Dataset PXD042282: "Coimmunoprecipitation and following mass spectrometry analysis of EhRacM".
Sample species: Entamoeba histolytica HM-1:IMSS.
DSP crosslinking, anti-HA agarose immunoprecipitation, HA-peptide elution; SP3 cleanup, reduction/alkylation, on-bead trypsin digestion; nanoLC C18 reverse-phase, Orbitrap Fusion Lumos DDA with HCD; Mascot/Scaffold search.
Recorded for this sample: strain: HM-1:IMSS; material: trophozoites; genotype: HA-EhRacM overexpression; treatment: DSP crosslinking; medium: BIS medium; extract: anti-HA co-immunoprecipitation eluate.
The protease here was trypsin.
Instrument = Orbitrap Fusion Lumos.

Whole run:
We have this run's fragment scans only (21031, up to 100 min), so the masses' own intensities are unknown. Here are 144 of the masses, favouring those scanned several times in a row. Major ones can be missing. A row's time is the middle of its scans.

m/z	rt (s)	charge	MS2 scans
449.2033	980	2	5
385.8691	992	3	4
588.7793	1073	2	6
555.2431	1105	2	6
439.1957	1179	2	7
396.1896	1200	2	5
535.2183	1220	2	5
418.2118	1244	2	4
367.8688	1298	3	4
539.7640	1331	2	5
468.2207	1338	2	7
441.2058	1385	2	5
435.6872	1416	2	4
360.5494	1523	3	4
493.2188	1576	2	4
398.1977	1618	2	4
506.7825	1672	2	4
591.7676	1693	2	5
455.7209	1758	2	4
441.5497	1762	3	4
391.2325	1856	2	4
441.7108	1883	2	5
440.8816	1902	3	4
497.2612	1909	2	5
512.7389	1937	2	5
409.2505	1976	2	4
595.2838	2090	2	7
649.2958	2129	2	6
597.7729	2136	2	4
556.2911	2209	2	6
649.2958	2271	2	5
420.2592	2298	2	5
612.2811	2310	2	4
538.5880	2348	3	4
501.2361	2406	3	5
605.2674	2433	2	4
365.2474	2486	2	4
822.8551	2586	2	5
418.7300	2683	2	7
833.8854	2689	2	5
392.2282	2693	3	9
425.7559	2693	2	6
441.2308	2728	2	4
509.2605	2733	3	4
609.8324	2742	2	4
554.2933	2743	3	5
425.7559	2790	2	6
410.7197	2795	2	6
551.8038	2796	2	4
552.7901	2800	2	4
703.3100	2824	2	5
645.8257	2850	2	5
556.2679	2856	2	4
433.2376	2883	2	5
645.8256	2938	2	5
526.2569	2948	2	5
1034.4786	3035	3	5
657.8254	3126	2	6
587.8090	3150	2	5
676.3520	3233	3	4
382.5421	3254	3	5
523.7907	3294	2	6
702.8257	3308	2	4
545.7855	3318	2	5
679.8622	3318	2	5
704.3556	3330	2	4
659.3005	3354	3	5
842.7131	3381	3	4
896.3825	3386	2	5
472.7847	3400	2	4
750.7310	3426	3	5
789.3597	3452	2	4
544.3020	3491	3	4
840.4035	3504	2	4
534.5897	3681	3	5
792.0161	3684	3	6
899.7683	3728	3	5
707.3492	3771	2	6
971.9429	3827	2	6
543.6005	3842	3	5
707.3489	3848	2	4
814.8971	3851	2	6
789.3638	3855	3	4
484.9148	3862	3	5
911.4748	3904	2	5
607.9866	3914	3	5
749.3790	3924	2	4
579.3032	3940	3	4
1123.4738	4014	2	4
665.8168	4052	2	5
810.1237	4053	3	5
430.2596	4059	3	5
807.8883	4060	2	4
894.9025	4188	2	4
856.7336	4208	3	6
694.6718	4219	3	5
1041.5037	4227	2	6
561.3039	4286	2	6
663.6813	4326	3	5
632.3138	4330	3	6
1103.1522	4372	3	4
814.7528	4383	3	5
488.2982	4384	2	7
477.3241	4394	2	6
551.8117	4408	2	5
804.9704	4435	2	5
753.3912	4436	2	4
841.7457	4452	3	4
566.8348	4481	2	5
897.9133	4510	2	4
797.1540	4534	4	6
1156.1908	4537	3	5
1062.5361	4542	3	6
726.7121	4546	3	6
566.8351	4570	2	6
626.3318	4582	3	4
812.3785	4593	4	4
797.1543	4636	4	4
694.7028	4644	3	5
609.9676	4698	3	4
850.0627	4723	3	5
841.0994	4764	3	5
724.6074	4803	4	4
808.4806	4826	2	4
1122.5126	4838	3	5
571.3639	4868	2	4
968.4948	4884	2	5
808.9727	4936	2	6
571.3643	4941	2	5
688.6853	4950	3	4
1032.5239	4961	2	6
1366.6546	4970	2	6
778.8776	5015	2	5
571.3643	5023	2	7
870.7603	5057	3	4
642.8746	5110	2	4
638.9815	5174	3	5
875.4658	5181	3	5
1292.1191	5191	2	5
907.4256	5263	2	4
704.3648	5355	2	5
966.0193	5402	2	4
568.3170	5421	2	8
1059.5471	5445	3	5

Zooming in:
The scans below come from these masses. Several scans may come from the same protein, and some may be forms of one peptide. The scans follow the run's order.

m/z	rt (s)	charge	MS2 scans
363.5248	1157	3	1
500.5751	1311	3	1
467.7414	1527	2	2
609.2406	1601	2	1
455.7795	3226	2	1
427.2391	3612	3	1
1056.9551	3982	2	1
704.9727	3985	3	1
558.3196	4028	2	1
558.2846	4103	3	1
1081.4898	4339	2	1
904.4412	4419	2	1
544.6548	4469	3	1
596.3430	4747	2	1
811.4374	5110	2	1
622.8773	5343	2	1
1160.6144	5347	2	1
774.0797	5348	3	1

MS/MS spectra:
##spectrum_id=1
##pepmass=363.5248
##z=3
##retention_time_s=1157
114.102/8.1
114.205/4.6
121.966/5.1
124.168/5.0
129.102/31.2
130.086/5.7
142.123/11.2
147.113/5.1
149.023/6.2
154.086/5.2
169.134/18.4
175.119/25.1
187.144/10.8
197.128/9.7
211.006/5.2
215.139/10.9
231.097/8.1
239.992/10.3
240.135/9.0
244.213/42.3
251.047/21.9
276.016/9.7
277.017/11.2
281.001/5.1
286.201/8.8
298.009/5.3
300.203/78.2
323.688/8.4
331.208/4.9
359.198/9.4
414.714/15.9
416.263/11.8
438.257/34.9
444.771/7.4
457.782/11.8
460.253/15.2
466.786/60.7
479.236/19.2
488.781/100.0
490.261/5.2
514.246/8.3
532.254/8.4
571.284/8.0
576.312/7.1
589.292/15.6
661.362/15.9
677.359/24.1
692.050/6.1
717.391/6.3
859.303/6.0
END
Labelled peaks:
y1 +R 175.119
y3 +GV 331.208
y4 +E 460.253
y5 +E 589.292
y6 +K 717.391
y6 2+ 359.198
y5-H2O 571.284
y7-H2O 2+ 414.714
y8-H2O 2+ 479.236
a2 215.139
Sequence: IEEKEEGVR
Probability correct: 99%
Source protein: Uncharacterized protein (EHI_126970, C4LWX3)

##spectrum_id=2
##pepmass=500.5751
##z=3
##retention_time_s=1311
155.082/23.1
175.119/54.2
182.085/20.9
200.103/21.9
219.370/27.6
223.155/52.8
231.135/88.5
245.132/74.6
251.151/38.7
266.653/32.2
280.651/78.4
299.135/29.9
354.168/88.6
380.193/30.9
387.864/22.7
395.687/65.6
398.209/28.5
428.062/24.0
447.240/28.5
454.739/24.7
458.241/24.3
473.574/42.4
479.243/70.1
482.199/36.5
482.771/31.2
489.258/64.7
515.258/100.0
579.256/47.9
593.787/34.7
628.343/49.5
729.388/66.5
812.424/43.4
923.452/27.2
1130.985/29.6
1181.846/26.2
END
Labelled peaks:
y1 +R 175.119
y4 +M[Oxidation]QE 579.256
b2 +HI 251.151
b4 +TH 489.258
b4 2+ 245.132
b5 2+ +A 280.651
b6 2+ +M[Oxidation] 354.168
y4-CH4SO 515.258
y5-CH4SO 628.343
y6-CH4SO 729.388
b7-H2O 2+ 395.687
a2 223.155
p-CH4SO 3+ 479.243
Sequence: HITHAM[Oxidation]TLM[Oxidation]QER
Probability correct: 99%
Source protein: Uncharacterized protein (EHI_126970, C4LWX3)

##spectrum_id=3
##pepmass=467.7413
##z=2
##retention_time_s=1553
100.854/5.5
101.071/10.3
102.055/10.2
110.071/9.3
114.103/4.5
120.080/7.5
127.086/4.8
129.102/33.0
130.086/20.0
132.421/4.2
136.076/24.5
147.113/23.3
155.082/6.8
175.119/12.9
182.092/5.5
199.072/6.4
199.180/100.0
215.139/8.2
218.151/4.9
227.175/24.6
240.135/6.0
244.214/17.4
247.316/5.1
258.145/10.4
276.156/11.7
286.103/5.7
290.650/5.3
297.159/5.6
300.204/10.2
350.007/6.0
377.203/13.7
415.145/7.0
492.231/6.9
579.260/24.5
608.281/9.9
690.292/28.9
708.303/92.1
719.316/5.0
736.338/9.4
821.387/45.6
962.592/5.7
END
Labelled peaks:
y1 +K 147.113
y2 +E 276.156
y3 +T 377.203
y4 +D 492.231
y5 +S 579.260
y6 +E 708.303
y7 +L 821.387
b2 +LL 227.175
y1-H2O 129.102
y1-NH3 130.086
y2-H2O 258.145
y6-H2O 690.292
a2 199.180
immonium E 102.055
Sequence: LLESDTEK
Probability correct: 99%
Source protein: Uncharacterized protein (EHI_126970, C4LWX3)

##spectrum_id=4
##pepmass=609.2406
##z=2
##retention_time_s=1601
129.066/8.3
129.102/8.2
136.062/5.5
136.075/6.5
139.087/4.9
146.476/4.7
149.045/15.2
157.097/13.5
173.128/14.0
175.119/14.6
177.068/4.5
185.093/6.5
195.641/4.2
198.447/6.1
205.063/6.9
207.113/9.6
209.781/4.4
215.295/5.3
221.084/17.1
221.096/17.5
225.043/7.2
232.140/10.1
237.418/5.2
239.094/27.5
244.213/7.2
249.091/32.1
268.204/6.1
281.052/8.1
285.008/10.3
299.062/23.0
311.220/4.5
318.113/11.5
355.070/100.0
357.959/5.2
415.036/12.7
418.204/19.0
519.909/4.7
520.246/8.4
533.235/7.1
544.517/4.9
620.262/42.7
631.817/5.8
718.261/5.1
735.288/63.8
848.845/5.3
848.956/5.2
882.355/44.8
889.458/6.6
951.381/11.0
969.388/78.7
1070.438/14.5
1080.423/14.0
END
Labelled peaks:
y1 +R 175.119
y3 +NE 418.204
y4 +D 533.235
y5 +S 620.262
y6 +D 735.288
y7 +F 882.355
y8 +S 969.388
y9 +T 1070.438
b2 +M[Oxidation]T 249.091
y6-NH3 718.261
y8-H2O 951.381
b2-CH4SO 185.093
b3-H2O 318.113
a2 221.096
Sequence: M[Oxidation]TSFDSDNER
Probability correct: 99%
Source protein: Uncharacterized protein (EHI_051810, C4LY75)

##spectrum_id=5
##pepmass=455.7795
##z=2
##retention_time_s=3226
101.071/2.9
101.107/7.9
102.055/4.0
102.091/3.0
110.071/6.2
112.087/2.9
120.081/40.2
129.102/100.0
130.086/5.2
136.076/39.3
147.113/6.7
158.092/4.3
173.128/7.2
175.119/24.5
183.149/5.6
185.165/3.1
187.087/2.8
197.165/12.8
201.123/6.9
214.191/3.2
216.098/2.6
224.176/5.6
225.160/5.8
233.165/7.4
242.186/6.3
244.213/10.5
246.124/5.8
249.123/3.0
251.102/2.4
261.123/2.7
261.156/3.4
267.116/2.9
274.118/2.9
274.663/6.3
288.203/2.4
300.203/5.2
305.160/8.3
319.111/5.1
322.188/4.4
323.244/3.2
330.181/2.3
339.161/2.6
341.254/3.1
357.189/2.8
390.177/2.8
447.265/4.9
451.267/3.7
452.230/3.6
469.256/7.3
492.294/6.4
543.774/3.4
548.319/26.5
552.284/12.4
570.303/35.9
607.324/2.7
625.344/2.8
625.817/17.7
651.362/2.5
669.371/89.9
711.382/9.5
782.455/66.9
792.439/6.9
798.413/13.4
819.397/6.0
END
Labelled peaks:
y1 +R 175.119
y2 +F 322.188
y3 +F 469.256
y4 +T 570.303
y5 +V 669.371
y6 +L 782.455
b2 +KL 242.186
b3 +V 341.254
y1-NH3 158.092
y2-NH3 305.160
y3-NH3 452.230
y5-H2O 651.362
b2-H2O 224.176
b2-NH3 225.160
b3-H2O 323.244
a1 101.107
a2 214.191
p-NH3 2+ 447.265
int. TF 249.123
immonium R-NH3 112.087
immonium F 120.081
Sequence: KLVTFFR
Probability correct: 99%
Source protein: Large ribosomal subunit protein eL22 (EHI_141940, C4LW40)
Apparently also in the isolation window: LSYPYIR [z=2] - b2 201.123, y2 288.203, y3 451.267, y4 548.319, y5 711.382, y6 798.413

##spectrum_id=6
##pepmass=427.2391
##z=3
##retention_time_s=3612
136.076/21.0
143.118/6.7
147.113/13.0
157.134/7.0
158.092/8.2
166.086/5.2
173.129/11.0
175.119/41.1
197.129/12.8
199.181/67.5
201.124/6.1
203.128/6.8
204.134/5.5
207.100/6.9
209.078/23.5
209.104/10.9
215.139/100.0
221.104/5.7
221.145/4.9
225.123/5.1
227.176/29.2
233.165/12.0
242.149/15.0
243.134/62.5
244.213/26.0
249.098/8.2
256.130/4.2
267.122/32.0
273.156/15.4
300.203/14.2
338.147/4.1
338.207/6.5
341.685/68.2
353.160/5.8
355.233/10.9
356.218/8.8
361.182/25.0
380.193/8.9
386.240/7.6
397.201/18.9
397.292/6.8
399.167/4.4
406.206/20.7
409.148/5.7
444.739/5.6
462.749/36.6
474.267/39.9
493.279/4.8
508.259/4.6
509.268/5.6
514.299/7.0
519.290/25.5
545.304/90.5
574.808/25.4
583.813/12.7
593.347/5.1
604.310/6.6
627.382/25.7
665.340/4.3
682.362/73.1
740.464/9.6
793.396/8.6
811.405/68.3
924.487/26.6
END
Labelled peaks:
y1 +R 175.119
y3 +GE 361.182
y4 +L 474.267
y5 +A 545.304
y5 2+ 273.156
y6 +H 682.362
y6 2+ 341.685
y7 +E 811.405
y7 2+ 406.206
y8 +L 924.487
y8 2+ 462.749
y9 2+ +L 519.290
y10 2+ +E 583.813
b2 +IE 243.134
b3 +L 356.218
y1-NH3 158.092
y6-NH3 665.340
y7-H2O 793.396
y7-H2O 2+ 397.201
y10-H2O 2+ 574.808
b2-H2O 225.123
b3-H2O 338.207
a2 215.139
int. LL-CO 199.181
int. HA 209.104
int. LL 227.176
int. ALG 242.149
int. EHA 338.147
int. LEH 380.193
int. LLEH 493.279
Sequence: IELLEHALGER
Probability correct: 99%
Source protein: Uncharacterized protein (EHI_051810, C4LY75)

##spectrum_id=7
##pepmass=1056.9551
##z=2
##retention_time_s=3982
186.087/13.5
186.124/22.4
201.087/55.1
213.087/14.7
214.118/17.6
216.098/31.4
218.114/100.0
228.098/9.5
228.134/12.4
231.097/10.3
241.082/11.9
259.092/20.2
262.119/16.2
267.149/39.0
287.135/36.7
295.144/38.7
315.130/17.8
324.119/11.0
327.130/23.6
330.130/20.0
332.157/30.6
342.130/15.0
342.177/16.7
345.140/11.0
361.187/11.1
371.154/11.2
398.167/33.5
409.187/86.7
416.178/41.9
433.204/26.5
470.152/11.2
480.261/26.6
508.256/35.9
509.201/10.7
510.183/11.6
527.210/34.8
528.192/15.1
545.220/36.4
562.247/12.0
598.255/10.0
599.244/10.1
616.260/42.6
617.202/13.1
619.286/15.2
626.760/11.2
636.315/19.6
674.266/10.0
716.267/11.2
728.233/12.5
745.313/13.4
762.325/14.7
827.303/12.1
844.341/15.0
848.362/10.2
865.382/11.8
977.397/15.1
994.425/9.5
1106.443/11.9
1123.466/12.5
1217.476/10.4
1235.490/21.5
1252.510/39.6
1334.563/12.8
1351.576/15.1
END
Labelled peaks:
y2 +AQ 218.114
y3 +N 332.157
y4 +T 433.204
y5 +E 562.247
y7 +AE 762.325
b2 +FF 295.144
b3 +N 409.187
b4 +V 508.256
b5 +Q 636.315
b7 +ND 865.382
b8 +E 994.425
b9 +E 1123.466
b10 +E 1252.510
b11 +V 1351.576
y2-NH3 201.087
y3-NH3 315.130
y4-NH3 416.178
y5-NH3 545.220
y6-NH3 674.266
b5-NH3 619.286
b7-NH3 848.362
b8-NH3 977.397
b9-NH3 1106.443
b10-NH3 1235.490
b11-NH3 1334.563
a2 267.149
a4 480.261
int. NA 186.087
int. NV-CO 186.124
int. ET-H2O 213.087
int. NV 214.118
int. TN 216.098
int. VQ 228.134
int. ET 231.097
int. EE-H2O 241.082
int. EE 259.092
int. FN 262.119
int. TNA 287.135
int. ETN-H2O 327.130
int. AEE 330.130
int. NVQ 342.177
int. ETN 345.140
int. FNV 361.187
Sequence: FFNVQNDEEEVAEETNAQ
Probability correct: 99%
Source protein: Large ribosomal subunit protein eL22 (EHI_141940, C4LW40)

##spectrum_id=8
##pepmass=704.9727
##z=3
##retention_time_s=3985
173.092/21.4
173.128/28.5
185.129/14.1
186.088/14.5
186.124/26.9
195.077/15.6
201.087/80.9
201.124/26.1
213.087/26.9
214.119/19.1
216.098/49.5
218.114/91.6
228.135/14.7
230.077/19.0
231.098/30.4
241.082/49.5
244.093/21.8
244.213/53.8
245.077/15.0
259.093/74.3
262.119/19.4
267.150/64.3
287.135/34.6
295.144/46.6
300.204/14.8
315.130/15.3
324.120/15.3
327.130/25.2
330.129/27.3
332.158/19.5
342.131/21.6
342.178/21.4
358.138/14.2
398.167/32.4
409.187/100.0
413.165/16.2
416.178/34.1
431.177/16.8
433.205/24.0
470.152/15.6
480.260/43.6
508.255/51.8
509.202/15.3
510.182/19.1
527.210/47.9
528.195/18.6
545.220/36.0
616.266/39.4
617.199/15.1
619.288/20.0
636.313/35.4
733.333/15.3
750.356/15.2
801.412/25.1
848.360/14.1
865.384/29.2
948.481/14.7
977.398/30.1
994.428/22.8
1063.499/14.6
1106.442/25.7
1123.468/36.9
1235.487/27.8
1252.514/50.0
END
Same neutral mass as scan 7, in a different charge state and at about the same time. Recurring here: scan 7's b5, b7, b8, b9, b10, y2, y3 and y4.
Labelled peaks:
y2 +AQ 218.114
y3 +N 332.158
y4 +T 433.205
b2 +FF 295.144
b3 +N 409.187
b4 +V 508.255
b5 +Q 636.313
b6 +N 750.356
b7 +D 865.384
b8 +E 994.428
b9 +E 1123.468
b10 +E 1252.514
y2-NH3 201.087
y3-NH3 315.130
y4-NH3 416.178
y5-NH3 545.220
b5-NH3 619.288
b6-NH3 733.333
b7-NH3 848.360
b8-NH3 977.398
b9-NH3 1106.442
b10-NH3 1235.487
a2 267.150
a4 480.260
int. NA 186.088
int. NV-CO 186.124
int. ET-H2O 213.087
int. NV 214.119
int. TN 216.098
int. VQ 228.135
int. ND 230.077
int. ET 231.098
int. EE-H2O 241.082
int. DE 245.077
int. EE 259.093
int. FN 262.119
int. TNA 287.135
int. AEE 330.129
int. NVQ 342.178
int. QND 358.138
int. AEET 431.177
Sequence: FFNVQNDEEEVAEETNAQ
Probability correct: 99%
Source protein: Large ribosomal subunit protein eL22 (EHI_141940, C4LW40)

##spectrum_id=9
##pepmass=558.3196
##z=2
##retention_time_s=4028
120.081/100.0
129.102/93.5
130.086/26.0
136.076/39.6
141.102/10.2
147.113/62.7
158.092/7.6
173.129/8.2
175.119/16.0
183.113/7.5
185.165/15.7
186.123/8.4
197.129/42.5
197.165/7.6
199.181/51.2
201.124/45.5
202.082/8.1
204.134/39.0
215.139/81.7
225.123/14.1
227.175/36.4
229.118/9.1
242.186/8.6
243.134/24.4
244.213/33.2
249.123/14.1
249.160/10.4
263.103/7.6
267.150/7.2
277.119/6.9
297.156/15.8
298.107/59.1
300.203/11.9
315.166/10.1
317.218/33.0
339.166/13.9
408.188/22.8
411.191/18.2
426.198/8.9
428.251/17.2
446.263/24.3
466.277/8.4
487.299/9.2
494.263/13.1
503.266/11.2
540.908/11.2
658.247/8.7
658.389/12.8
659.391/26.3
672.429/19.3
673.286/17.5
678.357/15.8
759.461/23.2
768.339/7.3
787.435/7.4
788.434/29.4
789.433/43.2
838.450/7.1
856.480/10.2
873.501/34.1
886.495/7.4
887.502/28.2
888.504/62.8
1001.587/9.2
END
Labelled peaks:
y1 +K 147.113
y2 +G 204.134
y3 +L 317.218
y4 +E 446.263
y6 +LL 672.429
y7 +S 759.461
y8 +N 873.501
b2 +EL 243.134
y1-H2O 129.102
y1-NH3 130.086
y2-H2O 186.123
y4-H2O 428.251
y8-NH3 856.480
b2-H2O 225.123
b3-H2O 339.166
b4-H2O 426.198
a2 215.139
int. LNS-H2O 297.156
int. LNS 315.166
Sequence: ELNSLLELGK
Probability correct: 99%
Source protein: Uncharacterized protein (EHI_126970, C4LWX3)

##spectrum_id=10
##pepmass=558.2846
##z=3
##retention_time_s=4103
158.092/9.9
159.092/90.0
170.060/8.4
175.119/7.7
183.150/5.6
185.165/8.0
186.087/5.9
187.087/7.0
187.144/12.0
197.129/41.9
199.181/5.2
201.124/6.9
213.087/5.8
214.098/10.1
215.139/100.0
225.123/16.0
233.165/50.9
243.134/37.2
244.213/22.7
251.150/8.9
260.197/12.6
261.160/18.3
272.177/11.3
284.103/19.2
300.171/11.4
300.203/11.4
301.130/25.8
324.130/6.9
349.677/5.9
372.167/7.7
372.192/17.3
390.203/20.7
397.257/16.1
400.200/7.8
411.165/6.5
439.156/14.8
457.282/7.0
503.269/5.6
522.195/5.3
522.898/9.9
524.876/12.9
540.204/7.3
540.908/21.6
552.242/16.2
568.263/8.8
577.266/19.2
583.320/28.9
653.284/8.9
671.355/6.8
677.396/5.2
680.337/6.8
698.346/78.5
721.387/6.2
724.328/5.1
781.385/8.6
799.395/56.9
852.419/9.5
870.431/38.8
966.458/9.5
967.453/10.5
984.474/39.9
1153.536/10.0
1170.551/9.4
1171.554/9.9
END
Labelled peaks:
y2 +IK 260.197
y3 +H 397.257
y5 +GE 583.320
b2 +EL 243.134
b3 +F 390.203
y6-NH3 680.337
y7-NH3 781.385
y8-NH3 852.419
y9-NH3 966.458
b2-H2O 225.123
b3-H2O 372.192
b5-H2O 671.355
a2 215.139
int. GEH 324.130
int. WNA 372.167
immonium W 159.092
Sequence: ELFIWNATNGEHIK isolated at M+1
Probability correct: 45%
Source protein: WD domain containing protein (EHI_148480, C4LT18), if the peptide is right

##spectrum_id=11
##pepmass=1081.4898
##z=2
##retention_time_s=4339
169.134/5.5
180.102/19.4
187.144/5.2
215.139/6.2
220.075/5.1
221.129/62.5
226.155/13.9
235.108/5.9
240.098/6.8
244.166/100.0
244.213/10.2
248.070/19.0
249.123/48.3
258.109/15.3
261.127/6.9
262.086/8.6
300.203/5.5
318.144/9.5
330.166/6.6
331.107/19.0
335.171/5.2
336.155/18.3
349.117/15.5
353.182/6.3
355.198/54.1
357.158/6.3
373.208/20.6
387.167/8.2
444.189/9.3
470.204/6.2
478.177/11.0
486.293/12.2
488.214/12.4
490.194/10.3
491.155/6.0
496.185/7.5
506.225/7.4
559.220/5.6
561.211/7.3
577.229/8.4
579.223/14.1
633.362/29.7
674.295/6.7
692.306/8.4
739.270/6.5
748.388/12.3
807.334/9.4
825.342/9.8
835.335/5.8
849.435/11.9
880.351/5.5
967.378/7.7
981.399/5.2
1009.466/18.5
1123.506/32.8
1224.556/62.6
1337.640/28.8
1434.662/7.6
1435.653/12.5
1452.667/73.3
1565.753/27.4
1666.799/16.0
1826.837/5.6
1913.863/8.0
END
Labelled peaks:
y2 +PK 244.166
y3 +E 373.208
y4 +I 486.293
y5 +F 633.362
y6 +D 748.388
y7 +T 849.435
y8 +C[Carbamidomethyl] 1009.466
y9 +N 1123.506
y10 +T 1224.556
y11 +L 1337.640
y12 +D 1452.667
y13 +I 1565.753
y14 +T 1666.799
y15 +C[Carbamidomethyl] 1826.837
y16 +S 1913.863
b2 +TF 249.123
b3 +S 336.155
b4 +C[Carbamidomethyl] 496.185
b7 +TID 825.342
y2-H2O 226.155
y3-H2O 355.198
y12-H2O 1434.662
y12-NH3 1435.653
b3-H2O 318.144
b4-H2O 478.177
b5-H2O 579.223
b6-H2O 692.306
b7-H2O 807.334
a2 221.129
int. TI-CO 187.144
int. TI 215.139
int. SC[Carbamidomethyl]-CO 220.075
int. FS 235.108
int. SC[Carbamidomethyl] 248.070
int. C[Carbamidomethyl]T 262.086
int. TID 330.166
int. SC[Carbamidomethyl]T-H2O 331.107
int. SC[Carbamidomethyl]T 349.117
int. C[Carbamidomethyl]TID 490.194
int. NC[Carbamidomethyl]TD 491.155
Sequence: TFSC[Carbamidomethyl]TIDLTNC[Carbamidomethyl]TDFIEPK
Probability correct: 99%
Source protein: Large ribosomal subunit protein eL22 (EHI_141940, C4LW40)

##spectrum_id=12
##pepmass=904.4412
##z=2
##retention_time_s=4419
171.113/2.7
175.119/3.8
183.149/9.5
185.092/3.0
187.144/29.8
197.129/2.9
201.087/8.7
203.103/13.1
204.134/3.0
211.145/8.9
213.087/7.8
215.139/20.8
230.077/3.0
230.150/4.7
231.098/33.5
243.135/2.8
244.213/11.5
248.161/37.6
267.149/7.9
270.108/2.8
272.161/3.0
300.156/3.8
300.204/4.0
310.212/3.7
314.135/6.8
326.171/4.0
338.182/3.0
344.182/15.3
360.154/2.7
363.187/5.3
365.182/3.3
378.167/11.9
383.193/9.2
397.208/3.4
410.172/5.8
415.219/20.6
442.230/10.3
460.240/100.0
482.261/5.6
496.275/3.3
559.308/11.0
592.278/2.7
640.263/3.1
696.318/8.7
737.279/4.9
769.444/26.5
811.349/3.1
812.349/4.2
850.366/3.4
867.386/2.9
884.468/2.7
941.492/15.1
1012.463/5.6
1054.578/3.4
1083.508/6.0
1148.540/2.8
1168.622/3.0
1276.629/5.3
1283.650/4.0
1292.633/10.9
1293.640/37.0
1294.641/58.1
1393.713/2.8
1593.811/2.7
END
Labelled peaks:
y2 +TK 248.161
y3 +D 363.187
y4 +P 460.240
y5 +V 559.308
y7 +PI 769.444
y8 +D 884.468
y9 +G 941.492
y10 +L 1054.578
y11 +N 1168.622
y12 +D 1283.650
b2 +TE 231.098
b3 +F 378.167
b5 +FD 640.263
b7 +NL 867.386
y2-H2O 230.150
y4-H2O 442.230
b2-H2O 213.087
b3-H2O 360.154
b6-NH3 737.279
b7-NH3 850.366
a2 203.103
int. LG 171.113
int. PI-CO 183.149
int. VP 197.129
int. PI 211.145
int. DN 230.077
int. GDP 270.108
int. PIV 310.212
int. PDT 314.135
int. DPI 326.171
int. LGDP 383.193
int. FFD 410.172
Sequence: TEFFDNLGDPIVPDTK
Probability correct: 99%
Source protein: Uncharacterized protein (EHI_126970, C4LWX3)
Apparently also in the isolation window: TIEAVPIASIDGFTEDK [z=2] - b2 215.139, b3 344.182, b4 415.219, y6 696.318, y7 811.349, y12 1292.633

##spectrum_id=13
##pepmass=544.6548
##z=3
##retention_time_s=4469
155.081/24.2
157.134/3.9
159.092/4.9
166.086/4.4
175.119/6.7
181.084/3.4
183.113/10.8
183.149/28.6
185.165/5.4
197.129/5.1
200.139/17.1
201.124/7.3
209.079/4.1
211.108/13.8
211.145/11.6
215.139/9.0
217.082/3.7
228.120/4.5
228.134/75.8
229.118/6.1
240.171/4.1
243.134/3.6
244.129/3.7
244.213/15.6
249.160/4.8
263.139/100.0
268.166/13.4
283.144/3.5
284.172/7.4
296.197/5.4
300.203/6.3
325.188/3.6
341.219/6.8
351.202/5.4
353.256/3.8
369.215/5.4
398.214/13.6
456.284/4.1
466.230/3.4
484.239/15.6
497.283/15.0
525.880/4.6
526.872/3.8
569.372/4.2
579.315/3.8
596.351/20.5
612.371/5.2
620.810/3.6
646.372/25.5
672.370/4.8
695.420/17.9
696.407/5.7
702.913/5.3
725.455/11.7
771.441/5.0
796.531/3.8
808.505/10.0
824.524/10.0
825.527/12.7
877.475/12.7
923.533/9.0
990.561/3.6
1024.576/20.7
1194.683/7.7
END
Labelled peaks:
y2 +HK 284.172
y3 +N 398.214
y4 +V 497.283
y5 +V 596.351
y6 +V 695.420
y7 +L 808.505
y8 +D 923.533
y9 +T 1024.576
y11 +GI 1194.683
y12 2+ +P 646.372
y13 2+ +L 702.913
b2 +IN 228.134
b3 +L 341.219
b2-NH3 211.108
a2 200.139
int. LPG 268.166
int. NLP 325.188
int. PGIT 369.215
int. PGITD 484.239
Sequence: INLPGITDLVVVNHK
Probability correct: 99%
Source protein: Uncharacterized protein (EHI_126970, C4LWX3)

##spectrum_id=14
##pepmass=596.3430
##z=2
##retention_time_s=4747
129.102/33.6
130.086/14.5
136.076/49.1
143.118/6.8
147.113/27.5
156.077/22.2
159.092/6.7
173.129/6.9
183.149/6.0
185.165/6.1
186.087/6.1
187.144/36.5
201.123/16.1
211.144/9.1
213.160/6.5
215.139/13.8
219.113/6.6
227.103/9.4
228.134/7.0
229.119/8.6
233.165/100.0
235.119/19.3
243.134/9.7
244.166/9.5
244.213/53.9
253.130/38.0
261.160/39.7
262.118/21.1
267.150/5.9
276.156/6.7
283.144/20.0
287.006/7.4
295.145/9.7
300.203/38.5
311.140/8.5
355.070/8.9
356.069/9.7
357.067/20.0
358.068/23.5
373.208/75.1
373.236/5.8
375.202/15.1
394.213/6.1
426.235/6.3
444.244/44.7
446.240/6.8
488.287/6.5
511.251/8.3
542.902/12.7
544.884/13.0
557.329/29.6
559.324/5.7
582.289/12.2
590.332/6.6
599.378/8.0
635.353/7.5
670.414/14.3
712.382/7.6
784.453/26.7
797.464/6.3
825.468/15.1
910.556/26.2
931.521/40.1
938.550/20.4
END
Labelled peaks:
y1 +K 147.113
y2 +E 276.156
y3 +P 373.208
y4 +A 444.244
y5 +I 557.329
y6 +I 670.414
y7 +N 784.453
y8 +F 931.521
b2 +FL 261.160
b5 +FNI 635.353
y1-H2O 129.102
y1-NH3 130.086
y4-H2O 426.235
a2 233.165
int. LFN 375.202
int. LFNI 488.287
Sequence: FLFNIIAPEK
Probability correct: 99%
Source protein: tRNA (Cytosine-5-)-methyltransferase, putative (EHI_098500, C4LXD0)

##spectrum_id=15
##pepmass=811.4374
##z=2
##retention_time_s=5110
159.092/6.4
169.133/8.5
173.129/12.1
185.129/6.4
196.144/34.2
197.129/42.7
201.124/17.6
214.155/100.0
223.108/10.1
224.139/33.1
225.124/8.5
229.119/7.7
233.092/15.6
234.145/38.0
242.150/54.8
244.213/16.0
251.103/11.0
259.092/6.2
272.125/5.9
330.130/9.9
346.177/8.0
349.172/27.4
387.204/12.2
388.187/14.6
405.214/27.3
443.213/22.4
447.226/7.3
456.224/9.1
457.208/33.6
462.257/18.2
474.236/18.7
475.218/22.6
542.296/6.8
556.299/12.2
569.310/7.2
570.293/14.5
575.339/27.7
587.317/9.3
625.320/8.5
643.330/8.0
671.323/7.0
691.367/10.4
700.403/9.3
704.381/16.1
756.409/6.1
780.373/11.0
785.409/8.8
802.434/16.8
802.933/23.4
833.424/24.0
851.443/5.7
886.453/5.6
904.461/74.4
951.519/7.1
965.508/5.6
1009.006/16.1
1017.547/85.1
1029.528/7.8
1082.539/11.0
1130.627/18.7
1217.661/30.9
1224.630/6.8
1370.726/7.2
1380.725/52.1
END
Labelled peaks:
y2 +SK 234.145
y3 +D 349.172
y4 +L 462.257
y5 +L 575.339
y6 +E 704.381
y7 +E 833.424
y8 +A 904.461
y9 +I 1017.547
y10 +I 1130.627
y11 +S 1217.661
y12 +Y 1380.725
b2 +QL 242.150
b3 +Y 405.214
y8-H2O 886.453
b2-H2O 224.139
b2-NH3 225.124
b3-H2O 387.204
b3-NH3 388.187
b4-H2O 474.236
b4-NH3 475.218
b5-H2O 587.317
b6-H2O 700.403
b9-H2O 1029.528
b12-H2O 1370.726
a2 214.155
p-H2O 2+ 802.434
int. SI-CO 173.129
int. IA 185.129
int. SI 201.124
int. YS-CO 223.108
int. LD 229.119
int. YS-H2O 233.092
int. YS 251.103
int. EE 259.092
int. AEE 330.130
int. IAEE 443.213
p-H2O 2+ M+1 802.933
Sequence: QLYSIIAEELLDSK
Probability correct: 99%
Source protein: Uncharacterized protein (EHI_126970, C4LWX3)

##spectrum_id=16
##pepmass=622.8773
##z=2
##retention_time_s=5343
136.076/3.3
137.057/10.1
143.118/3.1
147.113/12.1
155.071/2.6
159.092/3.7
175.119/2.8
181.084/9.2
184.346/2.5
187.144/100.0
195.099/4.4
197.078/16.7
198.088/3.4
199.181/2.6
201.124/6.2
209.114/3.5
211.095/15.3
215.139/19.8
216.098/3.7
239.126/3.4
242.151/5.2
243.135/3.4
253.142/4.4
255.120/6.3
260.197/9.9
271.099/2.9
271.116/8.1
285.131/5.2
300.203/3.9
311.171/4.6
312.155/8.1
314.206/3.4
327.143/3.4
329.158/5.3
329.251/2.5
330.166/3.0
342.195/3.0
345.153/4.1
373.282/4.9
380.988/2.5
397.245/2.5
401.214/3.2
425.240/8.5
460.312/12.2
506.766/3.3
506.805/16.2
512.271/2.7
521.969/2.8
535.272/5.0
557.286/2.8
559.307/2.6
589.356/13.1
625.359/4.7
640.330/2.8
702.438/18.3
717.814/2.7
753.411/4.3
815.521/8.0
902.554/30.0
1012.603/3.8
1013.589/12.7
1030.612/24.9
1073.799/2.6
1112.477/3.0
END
Labelled peaks:
y1 +K 147.113
y2 +I 260.197
y3 +I 373.282
y4 +S 460.312
y5 +E 589.356
y6 +L 702.438
y7 +L 815.521
y8 +S 902.554
y9 +Q 1030.612
b2 +TL 215.139
y9-H2O 1012.603
y9-NH3 1013.589
y9-H2O 2+ 506.805
a2 187.144
int. QS-H2O 198.088
int. SL 201.124
int. QS 216.098
int. LQ 242.151
int. LE 243.135
int. LES-H2O 312.155
int. SLL 314.206
int. LES 330.166
Sequence: TLQSLLESIIK
Probability correct: 99%
Source protein: Uncharacterized protein (EHI_051810, C4LY75)

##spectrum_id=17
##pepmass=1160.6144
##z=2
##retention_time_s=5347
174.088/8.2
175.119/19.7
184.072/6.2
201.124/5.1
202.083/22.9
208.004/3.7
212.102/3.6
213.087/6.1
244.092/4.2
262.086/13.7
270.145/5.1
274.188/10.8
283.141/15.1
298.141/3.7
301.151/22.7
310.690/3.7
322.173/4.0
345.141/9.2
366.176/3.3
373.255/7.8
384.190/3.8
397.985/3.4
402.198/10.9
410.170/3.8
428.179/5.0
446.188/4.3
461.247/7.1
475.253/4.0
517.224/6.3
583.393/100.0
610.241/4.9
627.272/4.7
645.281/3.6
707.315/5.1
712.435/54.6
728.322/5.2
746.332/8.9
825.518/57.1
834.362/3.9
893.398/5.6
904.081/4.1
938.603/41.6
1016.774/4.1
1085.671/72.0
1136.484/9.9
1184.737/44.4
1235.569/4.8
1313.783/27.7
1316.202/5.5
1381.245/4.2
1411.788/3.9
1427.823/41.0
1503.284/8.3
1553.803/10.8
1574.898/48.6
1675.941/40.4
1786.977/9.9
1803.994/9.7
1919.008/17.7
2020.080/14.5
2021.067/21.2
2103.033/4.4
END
Labelled peaks:
y1 +R 175.119
y2 +V 274.188
y3 +V 373.255
y5 +PL 583.393
y6 +E 712.435
y7 +L 825.518
y8 +I 938.603
y9 +F 1085.671
y10 +V 1184.737
y11 +E 1313.783
y12 +N 1427.823
y13 +F 1574.898
y14 +T 1675.941
y15 +Q 1803.994
y17 +TD 2020.080
b2 +NS 202.083
b3 +V 301.151
b4 +T 402.198
b5 +D 517.224
b6 +Q 645.281
b7 +T 746.332
b8 +F 893.398
b10 +NE 1136.484
y15-NH3 1786.977
b2-H2O 184.072
b3-H2O 283.141
b4-H2O 384.190
b6-H2O 627.272
b7-H2O 728.322
a2 174.088
int. VT 201.124
int. DQ 244.092
int. TDQ 345.141
int. TDQT 446.188
y17 M+1 2021.067
Sequence: NSVTDQTFNEVFILEPLVVR
Probability correct: 99%
Source protein: Uncharacterized protein (EHI_126970, C4LWX3)

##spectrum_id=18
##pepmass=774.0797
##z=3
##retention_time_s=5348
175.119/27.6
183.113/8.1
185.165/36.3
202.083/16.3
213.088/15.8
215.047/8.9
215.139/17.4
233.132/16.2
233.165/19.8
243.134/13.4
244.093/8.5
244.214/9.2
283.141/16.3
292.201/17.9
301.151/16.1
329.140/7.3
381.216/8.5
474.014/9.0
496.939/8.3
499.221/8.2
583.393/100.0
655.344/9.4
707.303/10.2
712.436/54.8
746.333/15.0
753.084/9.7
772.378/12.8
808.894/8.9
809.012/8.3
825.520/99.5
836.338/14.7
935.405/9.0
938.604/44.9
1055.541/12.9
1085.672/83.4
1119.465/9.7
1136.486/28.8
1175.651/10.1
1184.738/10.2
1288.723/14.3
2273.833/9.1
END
Same neutral mass as scan 17, in a different charge state and at about the same time. The peaks in common include that scan's b10, y1, y5, y6, y7, y8, y9 and y10.
Labelled peaks:
y1 +R 175.119
y5 583.393
y5 2+ 292.201
y6 +E 712.436
y7 +L 825.520
y8 +I 938.604
y9 +F 1085.672
y10 +V 1184.738
b2 +NS 202.083
b3 +V 301.151
b7 746.333
b10 +FNE 1136.486
b3-H2O 283.141
b10-NH3 1119.465
int. LE-CO 215.139
int. LE 243.134
int. DQ 244.093
Sequence: NSVTDQTFNEVFILEPLVVR
Probability correct: 99%
Source protein: Uncharacterized protein (EHI_126970, C4LWX3)

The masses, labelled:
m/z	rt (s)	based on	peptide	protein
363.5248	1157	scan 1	IEEKEEGVR	Uncharacterized protein (C4LWX3)
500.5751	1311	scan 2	HITHAM[Oxidation]TLM[Oxidation]QER	Uncharacterized protein (C4LWX3)
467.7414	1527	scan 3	LLESDTEK	Uncharacterized protein (C4LWX3)
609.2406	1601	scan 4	M[Oxidation]TSFDSDNER	Uncharacterized protein (C4LY75)
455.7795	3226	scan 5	KLVTFFR	Large ribosomal subunit protein eL22 (C4LW40)
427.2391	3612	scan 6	IELLEHALGER	Uncharacterized protein (C4LY75)
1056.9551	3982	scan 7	FFNVQNDEEEVAEETNAQ	Large ribosomal subunit protein eL22 (C4LW40)
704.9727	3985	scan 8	FFNVQNDEEEVAEETNAQ	Large ribosomal subunit protein eL22 (C4LW40)
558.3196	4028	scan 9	ELNSLLELGK	Uncharacterized protein (C4LWX3)
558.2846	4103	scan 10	ELFIWNATNGEHIK isolated at M+1 (only a guess)	WD domain containing protein (C4LT18), if the peptide is right
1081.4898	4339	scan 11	TFSC[Carbamidomethyl]TIDLTNC[Carbamidomethyl]TDFIEPK	Large ribosomal subunit protein eL22 (C4LW40)
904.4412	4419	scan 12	TEFFDNLGDPIVPDTK	Uncharacterized protein (C4LWX3)
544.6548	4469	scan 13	INLPGITDLVVVNHK	Uncharacterized protein (C4LWX3)
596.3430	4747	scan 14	FLFNIIAPEK	tRNA (Cytosine-5-)-methyltransferase, putative (C4LXD0)
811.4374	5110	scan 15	QLYSIIAEELLDSK	Uncharacterized protein (C4LWX3)
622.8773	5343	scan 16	TLQSLLESIIK	Uncharacterized protein (C4LY75)
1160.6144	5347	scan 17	NSVTDQTFNEVFILEPLVVR	Uncharacterized protein (C4LWX3)
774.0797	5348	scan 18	NSVTDQTFNEVFILEPLVVR	Uncharacterized protein (C4LWX3)

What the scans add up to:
- Scans 1, 2, 3, 9, 12, 13, 15, 17 and 18: 8 peptides of Uncharacterized protein (EHI_126970, C4LWX3). These scans cover residues 189-204, 221-232, 246-254, 353-367, 379-398, 479-492, 554-561 and 577-586 of its 917 residues.
- Scans 4, 6 and 16: 3 peptides of Uncharacterized protein (EHI_051810, C4LY75). These scans cover residues 9-18, 302-312 and 392-402 of its 479 residues.
- Scans 5, 7, 8 and 11: 3 peptides of Large ribosomal subunit protein eL22 (EHI_141940, C4LW40). These scans cover residues 27-51 and 120-137 of its 137 residues.